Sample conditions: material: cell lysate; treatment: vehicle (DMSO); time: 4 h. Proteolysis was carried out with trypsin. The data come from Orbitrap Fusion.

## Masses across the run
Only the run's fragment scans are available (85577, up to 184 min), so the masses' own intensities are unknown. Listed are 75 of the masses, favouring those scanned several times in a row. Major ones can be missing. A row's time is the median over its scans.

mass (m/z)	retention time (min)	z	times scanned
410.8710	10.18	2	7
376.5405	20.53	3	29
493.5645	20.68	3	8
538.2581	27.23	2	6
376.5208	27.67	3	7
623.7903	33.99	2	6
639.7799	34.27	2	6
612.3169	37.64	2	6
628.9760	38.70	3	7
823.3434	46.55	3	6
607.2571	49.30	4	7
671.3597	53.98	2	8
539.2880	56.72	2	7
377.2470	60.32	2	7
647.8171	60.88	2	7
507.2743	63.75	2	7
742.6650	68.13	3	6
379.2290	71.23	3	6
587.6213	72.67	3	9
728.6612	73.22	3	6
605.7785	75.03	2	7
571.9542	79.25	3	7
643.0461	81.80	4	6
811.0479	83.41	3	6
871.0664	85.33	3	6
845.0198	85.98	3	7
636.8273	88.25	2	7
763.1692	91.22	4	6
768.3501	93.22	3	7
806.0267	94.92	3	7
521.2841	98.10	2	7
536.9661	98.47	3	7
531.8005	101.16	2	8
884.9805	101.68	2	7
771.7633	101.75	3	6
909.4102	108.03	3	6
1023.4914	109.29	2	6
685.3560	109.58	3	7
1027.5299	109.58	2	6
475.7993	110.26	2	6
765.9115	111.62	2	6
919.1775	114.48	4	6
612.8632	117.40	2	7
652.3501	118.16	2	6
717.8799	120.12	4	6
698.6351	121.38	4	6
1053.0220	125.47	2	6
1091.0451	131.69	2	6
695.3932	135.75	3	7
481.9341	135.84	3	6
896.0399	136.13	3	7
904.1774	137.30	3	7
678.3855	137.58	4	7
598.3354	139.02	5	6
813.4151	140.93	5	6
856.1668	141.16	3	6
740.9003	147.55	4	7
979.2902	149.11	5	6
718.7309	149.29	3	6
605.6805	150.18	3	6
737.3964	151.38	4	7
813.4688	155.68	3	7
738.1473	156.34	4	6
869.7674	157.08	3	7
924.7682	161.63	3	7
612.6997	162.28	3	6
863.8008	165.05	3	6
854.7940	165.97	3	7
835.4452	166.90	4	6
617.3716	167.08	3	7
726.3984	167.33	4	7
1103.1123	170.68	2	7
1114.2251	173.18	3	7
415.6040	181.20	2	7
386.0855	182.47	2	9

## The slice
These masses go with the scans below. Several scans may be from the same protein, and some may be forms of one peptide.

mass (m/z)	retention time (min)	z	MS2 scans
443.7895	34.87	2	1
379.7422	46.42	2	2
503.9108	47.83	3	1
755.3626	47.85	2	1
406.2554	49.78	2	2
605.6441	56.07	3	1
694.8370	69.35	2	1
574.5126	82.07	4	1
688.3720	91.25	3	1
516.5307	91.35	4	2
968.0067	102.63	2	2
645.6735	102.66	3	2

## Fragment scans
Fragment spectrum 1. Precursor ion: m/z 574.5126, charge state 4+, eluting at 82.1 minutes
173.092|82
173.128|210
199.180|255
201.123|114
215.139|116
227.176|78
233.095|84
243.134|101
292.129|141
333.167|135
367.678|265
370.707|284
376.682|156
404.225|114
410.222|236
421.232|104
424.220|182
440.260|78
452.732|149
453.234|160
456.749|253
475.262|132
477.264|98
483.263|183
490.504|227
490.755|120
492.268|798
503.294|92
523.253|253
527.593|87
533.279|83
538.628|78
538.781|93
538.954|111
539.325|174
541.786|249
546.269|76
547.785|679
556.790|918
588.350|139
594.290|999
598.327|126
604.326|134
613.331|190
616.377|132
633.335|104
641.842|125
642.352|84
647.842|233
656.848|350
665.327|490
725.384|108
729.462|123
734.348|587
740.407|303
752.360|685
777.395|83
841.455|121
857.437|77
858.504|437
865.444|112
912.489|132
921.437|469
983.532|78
Interpreted peaks: no ion series assigned
Candidates, best first: unidentified

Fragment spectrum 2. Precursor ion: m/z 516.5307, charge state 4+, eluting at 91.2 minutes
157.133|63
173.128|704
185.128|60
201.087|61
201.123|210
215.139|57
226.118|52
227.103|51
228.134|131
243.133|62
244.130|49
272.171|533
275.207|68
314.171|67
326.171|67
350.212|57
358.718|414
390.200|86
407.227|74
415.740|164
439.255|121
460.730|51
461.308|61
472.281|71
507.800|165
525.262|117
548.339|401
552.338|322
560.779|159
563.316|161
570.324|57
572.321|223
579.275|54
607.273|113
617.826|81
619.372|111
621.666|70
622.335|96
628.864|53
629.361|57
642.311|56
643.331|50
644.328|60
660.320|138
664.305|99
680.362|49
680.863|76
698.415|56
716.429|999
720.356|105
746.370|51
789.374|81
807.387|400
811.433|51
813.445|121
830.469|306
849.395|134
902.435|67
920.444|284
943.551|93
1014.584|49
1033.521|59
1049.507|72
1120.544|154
Interpreted peaks: internal AL-CO 157.133, a2 173.128, internal AL 185.128, internal EA 201.087, b2 201.123, internal LE-CO 215.139, internal LN 228.134, internal LE 243.133, internal DK 244.130, y2 275.207, internal LEA 314.171, y7++ 358.718, internal EFL 390.200, y8-NH3++ 407.227, y8++ 415.740, y4 461.308, y9++ 472.281, y10++ 507.800, b9++ 525.262, y5 548.339, b10++ 560.779, y11-H2O++ 563.316, internal PASSVK 570.324, y11++ 572.321, y6 619.372, y17+++ 621.666, y12++ 628.864, y12++ 13C 629.361, b6-H2O 642.311, b6 660.320, y7-H2O 698.415, y7 716.429, b7-H2O 789.374, b7 807.387, y8-NH3 813.445, y8 830.469, y9 943.551, y10 1014.584, b9 1049.507, b10 1120.544
Candidates, best first:
1. TVDKSEFLEALNPASSVKK 0.99
Protein: Iron-sulfur cluster carrier protein (GPL26_04150, A0A3E2VMF6, Enterocloster citroniae)

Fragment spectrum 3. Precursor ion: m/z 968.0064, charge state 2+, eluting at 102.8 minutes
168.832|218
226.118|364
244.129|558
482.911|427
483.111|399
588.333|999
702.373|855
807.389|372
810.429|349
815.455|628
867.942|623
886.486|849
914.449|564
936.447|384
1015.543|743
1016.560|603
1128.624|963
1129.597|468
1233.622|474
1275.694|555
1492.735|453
Against scan 2, the neutral mass is about 128.10 Da lighter. Recurring here: that scan's b7. Shifted by that mass: scan 2's y7 to 588.333 (y6 here), y8 to 702.373 (y7 here), y9 to 815.455 (y8 here), y10 to 886.486 (y9 here).
Interpreted peaks: internal DK 244.129, y6 588.333, y7 702.373, b7 807.389, y15++ 810.429, y8 815.455, y16++ 867.942, y9 886.486, y10 1015.543, y11 1128.624, b11 1233.622, y12 1275.694
Candidates, best first:
1. TVDKSEFLEALNPASSVK 0.99
Protein: Iron-sulfur cluster carrier protein (GPL26_04150, A0A3E2VMF6, Enterocloster citroniae)

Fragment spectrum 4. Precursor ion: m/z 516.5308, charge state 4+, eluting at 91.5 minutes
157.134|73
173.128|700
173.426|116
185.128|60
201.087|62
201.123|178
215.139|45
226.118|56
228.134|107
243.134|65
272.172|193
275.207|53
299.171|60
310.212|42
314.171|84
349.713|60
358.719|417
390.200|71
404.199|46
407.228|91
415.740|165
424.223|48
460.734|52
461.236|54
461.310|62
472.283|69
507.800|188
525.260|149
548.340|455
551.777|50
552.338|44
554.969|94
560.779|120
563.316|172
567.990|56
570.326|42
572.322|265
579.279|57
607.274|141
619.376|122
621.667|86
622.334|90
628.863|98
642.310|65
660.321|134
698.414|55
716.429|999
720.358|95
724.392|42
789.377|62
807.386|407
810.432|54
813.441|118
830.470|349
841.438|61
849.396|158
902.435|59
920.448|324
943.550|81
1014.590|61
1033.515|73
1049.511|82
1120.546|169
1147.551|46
Same precursor as scan 2 and at about the same time. Recurring here: scan 2's y8++, y9, y9++, y10, y10++, y11++, y12++ and y17+++.
Interpreted peaks: internal AL-CO 157.134, a2 173.128, internal AL 185.128, internal EA 201.087, b2 201.123, internal LE-CO 215.139, internal LN 228.134, internal LE 243.134, y2 275.207, internal ALN 299.171, internal LEA 314.171, y7-H2O++ 349.713, y7++ 358.719, internal EFL 390.200, b7++ 404.199, y8-NH3++ 407.228, y8++ 415.740, internal FLEA 461.236, y4 461.310, y9++ 472.283, y10++ 507.800, b9++ 525.260, y5 548.340, b10-H2O++ 551.777, b10++ 560.779, y11-H2O++ 563.316, internal PASSVK 570.326, y11++ 572.322, y6 619.376, y17+++ 621.667, y12++ 628.863, b6-H2O 642.310, b6 660.321, y7-H2O 698.414, y7 716.429, b7-H2O 789.377, b7 807.386, y15++ 810.432, y8-NH3 813.441, y8 830.470, y9 943.550, y10 1014.590, b9 1049.511, b10 1120.546
Candidates, best first:
1. TVDKSEFLEALNPASSVKK 0.99
Protein: Iron-sulfur cluster carrier protein (GPL26_04150, A0A3E2VMF6, Enterocloster citroniae)

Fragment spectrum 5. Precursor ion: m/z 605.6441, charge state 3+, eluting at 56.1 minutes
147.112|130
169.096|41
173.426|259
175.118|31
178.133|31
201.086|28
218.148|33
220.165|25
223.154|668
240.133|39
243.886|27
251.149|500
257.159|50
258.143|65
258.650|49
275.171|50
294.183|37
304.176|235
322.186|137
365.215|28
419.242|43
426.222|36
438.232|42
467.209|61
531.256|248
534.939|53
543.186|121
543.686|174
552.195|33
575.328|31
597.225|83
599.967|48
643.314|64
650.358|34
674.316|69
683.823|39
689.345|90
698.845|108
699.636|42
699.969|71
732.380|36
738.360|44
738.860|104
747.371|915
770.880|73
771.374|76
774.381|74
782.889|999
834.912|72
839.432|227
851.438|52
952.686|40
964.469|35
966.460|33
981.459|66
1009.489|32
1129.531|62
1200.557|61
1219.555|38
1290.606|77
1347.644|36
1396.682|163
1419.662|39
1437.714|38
Interpreted peaks: y1 147.112, internal AP 169.096, a2 223.154, b2 251.149, y2-H2O 257.159, y2-NH3 258.143, b5++ 258.650, y2 275.171, internal PPV 294.183, b3-H2O 304.176, b3 322.186, internal APPV 365.215, b4 419.242, y6++ 426.222, y3 438.232, parent-NH3+++ 599.967, b12++ 689.345, y11++ 698.845, y12-H2O++ 738.360, y12-NH3++ 738.860, y12++ 747.371, b13++ 770.880, y13-NH3++ 774.381, y13++ 782.889, b14++ 834.912, y14++ 839.432, y6 851.438, y7 966.460, y8 1129.531, y9 1200.557, y11 1396.682
Candidates, best first:
1. HIAPPVAYDREQYQK 0.99
Protein: Uncharacterized protein (WMQ36_10455, A0ABV1D4R4, Enterocloster hominis)

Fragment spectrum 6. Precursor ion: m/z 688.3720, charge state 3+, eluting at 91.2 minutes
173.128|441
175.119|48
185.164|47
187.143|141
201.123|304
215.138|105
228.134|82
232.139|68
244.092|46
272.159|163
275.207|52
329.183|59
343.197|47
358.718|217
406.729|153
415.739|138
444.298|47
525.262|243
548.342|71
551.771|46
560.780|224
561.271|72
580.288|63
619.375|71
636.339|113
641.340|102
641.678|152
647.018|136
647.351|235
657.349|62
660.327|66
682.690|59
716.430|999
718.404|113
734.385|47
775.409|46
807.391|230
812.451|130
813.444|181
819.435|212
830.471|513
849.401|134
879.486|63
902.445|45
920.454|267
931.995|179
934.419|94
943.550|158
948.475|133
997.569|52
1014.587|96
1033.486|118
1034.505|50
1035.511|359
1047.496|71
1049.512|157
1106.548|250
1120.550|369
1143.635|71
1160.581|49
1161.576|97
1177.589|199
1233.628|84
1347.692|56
The same neutral mass as scan 4, at another charge and at about the same time. Recurring here: that scan's y5, y6, y7, y7++, y8, y8++, y9 and y10.
Interpreted peaks: a2 173.128, b2 201.123, internal LN 228.134, y2 275.207, internal VDK 343.197, y7++ 358.718, y8-H2O++ 406.729, y8++ 415.739, b9++ 525.262, y5 548.342, b10-H2O++ 551.771, b10++ 560.780, y6 619.375, b6 660.327, parent-NH3+++ 682.690, y7 716.430, b7 807.391, y8-H2O 812.451, y8-NH3 813.444, y8 830.471, y17++ 931.995, y9 943.550, y10-NH3 997.569, y10 1014.587, b9 1049.512, b10 1120.550, y11 1143.635, b11 1233.628, b12 1347.692
Candidates, best first:
1. TVDKSEFLEALNPASSVKK 0.99
Protein: Iron-sulfur cluster carrier protein (GPL26_04150, A0A3E2VMF6, Enterocloster citroniae)

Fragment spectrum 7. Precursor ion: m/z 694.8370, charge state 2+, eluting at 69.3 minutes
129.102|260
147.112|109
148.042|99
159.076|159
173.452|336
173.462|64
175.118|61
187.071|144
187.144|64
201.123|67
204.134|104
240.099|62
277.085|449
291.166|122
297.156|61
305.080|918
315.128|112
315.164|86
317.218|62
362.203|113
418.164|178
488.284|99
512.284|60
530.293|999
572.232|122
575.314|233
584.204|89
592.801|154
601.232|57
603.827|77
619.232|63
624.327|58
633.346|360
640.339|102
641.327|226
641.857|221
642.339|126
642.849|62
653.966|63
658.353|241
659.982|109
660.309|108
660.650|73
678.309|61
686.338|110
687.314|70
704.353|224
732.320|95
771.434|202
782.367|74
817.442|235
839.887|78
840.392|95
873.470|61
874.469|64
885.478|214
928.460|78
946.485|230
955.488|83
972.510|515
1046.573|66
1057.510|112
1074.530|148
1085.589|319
Interpreted peaks: y1-H2O 129.102, y1 147.112, a2 159.076, b2 187.071, y2 204.134, b3 315.128, y3 317.218, y5 488.284, b5 572.232, y6 575.314, y11-H2O++ 592.801, y7-H2O 686.338, y7 704.353, y8 817.442, y9-H2O 928.460, y9 946.485, y10-NH3 1057.510, y10 1074.530
Candidates, best first:
1. DAQQELESGNLGK 0.99
Protein: Uncharacterized protein (WMQ36_10455, A0ABV1D4R4, Enterocloster hominis)

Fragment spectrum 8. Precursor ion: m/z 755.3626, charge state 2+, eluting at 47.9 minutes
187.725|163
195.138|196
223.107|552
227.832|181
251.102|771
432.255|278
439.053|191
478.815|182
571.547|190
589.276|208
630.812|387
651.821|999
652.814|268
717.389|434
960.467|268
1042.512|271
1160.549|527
Interpreted peaks: a2 223.107, b2 251.102, y3 432.255, y6 717.389, y8 960.467, y10 1160.549
Candidates, best first:
1. SYVAEQDGIDREK 0.90
Protein: Uncharacterized protein (WMQ36_10455, A0ABV1D4R4, Enterocloster hominis)

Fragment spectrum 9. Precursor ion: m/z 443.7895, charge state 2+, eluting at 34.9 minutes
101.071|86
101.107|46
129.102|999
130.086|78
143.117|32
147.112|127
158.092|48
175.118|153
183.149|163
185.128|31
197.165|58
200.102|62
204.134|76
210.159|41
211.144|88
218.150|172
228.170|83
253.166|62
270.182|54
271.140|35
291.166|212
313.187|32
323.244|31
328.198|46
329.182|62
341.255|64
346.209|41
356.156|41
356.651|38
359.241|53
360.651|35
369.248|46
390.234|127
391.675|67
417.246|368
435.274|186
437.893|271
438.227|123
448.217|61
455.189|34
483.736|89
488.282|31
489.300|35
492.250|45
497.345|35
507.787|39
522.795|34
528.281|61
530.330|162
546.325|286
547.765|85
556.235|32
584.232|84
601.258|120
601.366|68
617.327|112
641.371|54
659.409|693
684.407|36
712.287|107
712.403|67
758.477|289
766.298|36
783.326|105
Interpreted peaks: a1 101.107, y1-H2O 129.102, y1-NH3 130.086, y1 147.112, y2 204.134, b2-H2O 210.159, b2-NH3 211.144, b2 228.170, internal VIG 270.182, y3 291.166, b3-H2O 323.244, b3 341.255, internal VIGV 369.248, y4 390.234, parent-NH3++ 435.274, y5 489.300, b5 497.345, y6 546.325, y7 659.409, y8 758.477
Candidates, best first:
1. KVIGVVSGK 0.99
Protein: Iron-sulfur cluster carrier protein (GPL26_04150, A0A3E2VMF6, Enterocloster citroniae)
Probably mixed in: RIEEAIR (2+), giving y1 175.118, y3 359.241, y4 488.282, b4 528.281, y5 617.327, b6 712.403

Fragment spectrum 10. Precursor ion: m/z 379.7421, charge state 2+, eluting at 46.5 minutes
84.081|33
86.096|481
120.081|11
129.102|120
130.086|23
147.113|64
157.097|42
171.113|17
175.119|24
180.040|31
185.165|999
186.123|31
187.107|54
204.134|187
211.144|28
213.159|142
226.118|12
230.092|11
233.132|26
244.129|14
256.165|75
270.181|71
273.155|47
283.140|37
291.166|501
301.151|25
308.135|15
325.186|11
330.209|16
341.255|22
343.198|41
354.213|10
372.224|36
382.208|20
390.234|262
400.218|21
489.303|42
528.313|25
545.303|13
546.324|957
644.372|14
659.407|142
Compared with scan 9, this peptide measures about 128.09 Da lighter. The peaks in common include scan 9's y1, y2, y3, y4, y5, y6 and y7. Moved by the same mass: that scan's b3 to 213.159 (b2 here).
Interpreted peaks: K-NH3 immonium 84.081, L/I immonium 86.096, y1-H2O 129.102, y1-NH3 130.086, y1 147.113, internal GV 157.097, internal IG 171.113, a2 185.165, y2-H2O 186.123, y2-NH3 187.107, y2 204.134, b2 213.159, internal VSG-H2O 226.118, internal VSG 244.129, internal GVV 256.165, b3 270.181, y3-H2O 273.155, y3 291.166, y7++ 330.209, internal GVVS 343.198, y4-H2O 372.224, y4 390.234, y5 489.303, y6-H2O 528.313, y6 546.324, y7 659.407
Candidates, best first:
1. VIGVVSGK 0.99
Protein: Iron-sulfur cluster carrier protein (GPL26_04150, A0A3E2VMF6, Enterocloster citroniae)

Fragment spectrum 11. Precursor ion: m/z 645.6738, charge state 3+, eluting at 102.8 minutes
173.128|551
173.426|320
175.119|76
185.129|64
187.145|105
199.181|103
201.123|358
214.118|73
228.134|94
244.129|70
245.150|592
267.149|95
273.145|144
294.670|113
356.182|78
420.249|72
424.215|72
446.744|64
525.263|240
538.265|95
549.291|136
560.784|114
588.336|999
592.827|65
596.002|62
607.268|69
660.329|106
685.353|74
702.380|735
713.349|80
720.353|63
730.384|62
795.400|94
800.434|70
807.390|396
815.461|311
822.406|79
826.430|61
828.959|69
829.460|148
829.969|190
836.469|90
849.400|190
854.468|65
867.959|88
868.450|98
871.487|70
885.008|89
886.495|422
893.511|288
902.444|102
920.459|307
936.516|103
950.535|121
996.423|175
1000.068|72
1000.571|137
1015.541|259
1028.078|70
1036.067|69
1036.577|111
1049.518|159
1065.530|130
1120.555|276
The same neutral mass as scan 3, at another charge and at about the same time. Shared peaks include that scan's b7, y6, y7, y8, y9, y10 and y16++.
Interpreted peaks: a2 173.128, internal AL 185.129, b2 201.123, internal LN 228.134, internal DK 244.129, y6++ 294.670, y4 420.249, b9++ 525.263, b10++ 560.784, y6 588.336, b6 660.329, y7-NH3 685.353, y7 702.380, b7 807.390, y8 815.461, y16++ 867.959, y9 886.495, b8 920.459, y10 1015.541, b9 1049.518, b10 1120.555
Candidates, best first:
1. TVDKSEFLEALNPASSVK 0.99
Protein: Iron-sulfur cluster carrier protein (GPL26_04150, A0A3E2VMF6, Enterocloster citroniae)

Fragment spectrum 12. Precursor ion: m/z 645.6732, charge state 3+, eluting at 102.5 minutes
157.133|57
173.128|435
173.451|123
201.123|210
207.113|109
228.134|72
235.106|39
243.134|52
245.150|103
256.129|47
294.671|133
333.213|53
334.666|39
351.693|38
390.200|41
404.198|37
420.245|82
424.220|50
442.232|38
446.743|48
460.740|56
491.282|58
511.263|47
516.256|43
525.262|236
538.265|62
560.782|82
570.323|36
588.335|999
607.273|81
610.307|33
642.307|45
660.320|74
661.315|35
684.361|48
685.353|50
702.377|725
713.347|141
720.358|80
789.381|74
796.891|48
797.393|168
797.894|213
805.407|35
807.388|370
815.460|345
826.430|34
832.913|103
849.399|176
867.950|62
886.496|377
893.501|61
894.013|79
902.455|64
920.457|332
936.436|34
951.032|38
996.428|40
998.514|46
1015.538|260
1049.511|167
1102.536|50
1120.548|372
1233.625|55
The same neutral mass as scan 3, at another charge and at about the same time. The peaks in common include scan 3's b7, b11, y6, y7, y8, y9, y10 and y16++.
Interpreted peaks: a2 173.128, b2 201.123, internal LN 228.134, internal LE 243.134, internal PAS 256.129, y6++ 294.671, y3 333.213, y7++ 351.693, internal EFL 390.200, b7++ 404.198, y4 420.245, internal PASSV 442.232, b8++ 460.740, y5 491.282, b9-H2O++ 516.256, b9++ 525.262, b10++ 560.782, y6-H2O 570.323, y6 588.335, b6-H2O 642.307, b6 660.320, y7-H2O 684.361, y7-NH3 685.353, y7 702.377, b7-H2O 789.381, b7 807.388, y8 815.460, y16++ 867.950, y9 886.496, b8-H2O 902.455, y10-NH3 998.514, y10 1015.538, b9 1049.511, b10-H2O 1102.536, b10 1120.548, b11 1233.625
Candidates, best first:
1. TVDKSEFLEALNPASSVK 0.99
Protein: Iron-sulfur cluster carrier protein (GPL26_04150, A0A3E2VMF6, Enterocloster citroniae)

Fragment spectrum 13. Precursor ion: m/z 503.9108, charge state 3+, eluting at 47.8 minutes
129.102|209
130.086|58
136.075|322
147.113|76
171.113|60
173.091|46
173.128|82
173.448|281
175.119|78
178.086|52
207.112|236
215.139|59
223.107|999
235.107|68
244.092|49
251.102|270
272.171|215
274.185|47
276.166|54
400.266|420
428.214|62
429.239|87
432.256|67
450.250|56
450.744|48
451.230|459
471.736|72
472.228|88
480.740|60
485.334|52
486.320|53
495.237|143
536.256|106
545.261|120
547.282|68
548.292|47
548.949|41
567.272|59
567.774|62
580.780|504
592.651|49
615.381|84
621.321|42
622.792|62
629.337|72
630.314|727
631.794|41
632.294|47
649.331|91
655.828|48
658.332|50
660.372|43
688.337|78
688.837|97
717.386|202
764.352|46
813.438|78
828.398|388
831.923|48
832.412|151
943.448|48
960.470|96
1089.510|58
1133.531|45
The same neutral mass as scan 8, at another charge and at about the same time. Shared peaks include scan 8's b2, y3, y6 and y8.
Interpreted peaks: y1-H2O 129.102, y1-NH3 130.086, Y immonium 136.075, y1 147.113, internal VA 171.113, a2 223.107, internal QD 244.092, b2 251.102, internal VAEQ 428.214, y3 432.256, y8-H2O++ 471.736, y8-NH3++ 472.228, y8++ 480.740, y9-H2O++ 536.256, y9++ 545.261, y4 547.282, y10++ 580.780, y11++ 630.314, y5 660.372, y6 717.386, y7 832.412, y8-NH3 943.448, y8 960.470, y9 1089.510
Candidates, best first:
1. SYVAEQDGIDREK 0.99
Protein: Uncharacterized protein (WMQ36_10455, A0ABV1D4R4, Enterocloster hominis)

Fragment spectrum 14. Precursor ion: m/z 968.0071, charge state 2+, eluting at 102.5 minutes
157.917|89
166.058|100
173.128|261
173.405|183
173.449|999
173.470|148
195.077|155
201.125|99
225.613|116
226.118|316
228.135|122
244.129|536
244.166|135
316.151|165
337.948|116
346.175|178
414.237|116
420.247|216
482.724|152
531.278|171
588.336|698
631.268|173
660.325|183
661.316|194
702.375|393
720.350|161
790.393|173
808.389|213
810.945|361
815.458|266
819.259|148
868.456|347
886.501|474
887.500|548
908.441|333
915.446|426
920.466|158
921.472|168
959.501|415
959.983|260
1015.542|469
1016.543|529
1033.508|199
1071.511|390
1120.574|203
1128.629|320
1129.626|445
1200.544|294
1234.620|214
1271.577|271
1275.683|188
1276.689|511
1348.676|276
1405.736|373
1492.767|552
Same neutral mass as scan 11, in a different charge state and at about the same time. The peaks in common include that scan's b8, b10, y4, y6, y7, y8, y9 and y10.
Interpreted peaks: a2 173.128, b2 201.125, b3 316.151, y4 420.247, b5 531.278, y6 588.336, b6 660.325, y7 702.375, y8 815.458, y9 886.501, b8 920.466, b8 13C 921.472, parent-NH3++ 959.501, y10 1015.542, y10 13C 1016.543, b10 1120.574, y11 1128.629, y11 13C 1129.626, y12 1275.683
Candidates, best first:
1. TVDKSEFLEALNPASSVK 0.99
Protein: Iron-sulfur cluster carrier protein (GPL26_04150, A0A3E2VMF6, Enterocloster citroniae)

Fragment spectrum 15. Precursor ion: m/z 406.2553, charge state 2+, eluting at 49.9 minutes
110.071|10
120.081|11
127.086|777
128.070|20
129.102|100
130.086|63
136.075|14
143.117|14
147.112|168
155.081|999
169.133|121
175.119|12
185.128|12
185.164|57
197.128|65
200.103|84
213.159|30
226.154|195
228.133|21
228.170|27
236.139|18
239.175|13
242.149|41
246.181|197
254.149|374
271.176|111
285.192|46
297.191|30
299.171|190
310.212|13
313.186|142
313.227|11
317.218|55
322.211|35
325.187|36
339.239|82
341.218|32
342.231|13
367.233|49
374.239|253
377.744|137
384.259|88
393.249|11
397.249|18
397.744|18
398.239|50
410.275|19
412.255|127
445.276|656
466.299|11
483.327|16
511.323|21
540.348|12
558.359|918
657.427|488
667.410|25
Interpreted peaks: a2 127.086, y1-H2O 129.102, y1-NH3 130.086, y1 147.112, b2 155.081, internal PV-CO 169.133, internal IA 185.128, internal VI-CO 185.164, internal PV 197.128, internal AGA 200.103, internal VI 213.159, a3 226.154, internal GAV 228.133, y2-H2O 228.170, b3-H2O 236.139, internal IAG 242.149, y2 246.181, b3 254.149, internal AGAV 299.171, internal PVI 310.212, internal IAGA 313.186, y3 317.218, a4 339.239, internal VIAG 341.218, b4 367.233, y4 374.239, y8++ 377.744, parent-H2O++ 397.249, parent-NH3++ 397.744, y5 445.276, y6 558.359, y7 657.427
Candidates, best first:
1. GPVIAGAVK 0.99
Protein: Iron-sulfur cluster carrier protein (GPL26_04150, A0A3E2VMF6, Enterocloster citroniae)

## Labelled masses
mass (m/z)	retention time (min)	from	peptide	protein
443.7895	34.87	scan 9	KVIGVVSGK	Iron-sulfur cluster carrier protein (A0A3E2VMF6)
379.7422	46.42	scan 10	VIGVVSGK	Iron-sulfur cluster carrier protein (A0A3E2VMF6)
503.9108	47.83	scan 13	SYVAEQDGIDREK	Uncharacterized protein (A0ABV1D4R4)
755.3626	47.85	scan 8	SYVAEQDGIDREK	Uncharacterized protein (A0ABV1D4R4)
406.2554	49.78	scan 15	GPVIAGAVK	Iron-sulfur cluster carrier protein (A0A3E2VMF6)
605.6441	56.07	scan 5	HIAPPVAYDREQYQK	Uncharacterized protein (A0ABV1D4R4)
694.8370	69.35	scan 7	DAQQELESGNLGK	Uncharacterized protein (A0ABV1D4R4)
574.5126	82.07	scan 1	unknown	-
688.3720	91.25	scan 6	TVDKSEFLEALNPASSVKK	Iron-sulfur cluster carrier protein (A0A3E2VMF6)
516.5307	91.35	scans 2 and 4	TVDKSEFLEALNPASSVKK	Iron-sulfur cluster carrier protein (A0A3E2VMF6)
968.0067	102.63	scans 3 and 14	TVDKSEFLEALNPASSVK	Iron-sulfur cluster carrier protein (A0A3E2VMF6)
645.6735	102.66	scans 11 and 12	TVDKSEFLEALNPASSVK	Iron-sulfur cluster carrier protein (A0A3E2VMF6)

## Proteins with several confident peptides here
- Scans 2, 3, 4, 6, 9, 10, 11, 12, 14 and 15: 5 peptides of Iron-sulfur cluster carrier protein (GPL26_04150, A0A3E2VMF6, Enterocloster citroniae). These scans cover residues 19-45 and 129-137 of its 278 residues.
- Scans 5, 7, 8 and 13: 3 peptides of Uncharacterized protein (WMQ36_10455, A0ABV1D4R4, Enterocloster hominis). These scans cover residues 201-215, 1102-1114 and 1236-1248 of its 1316 residues.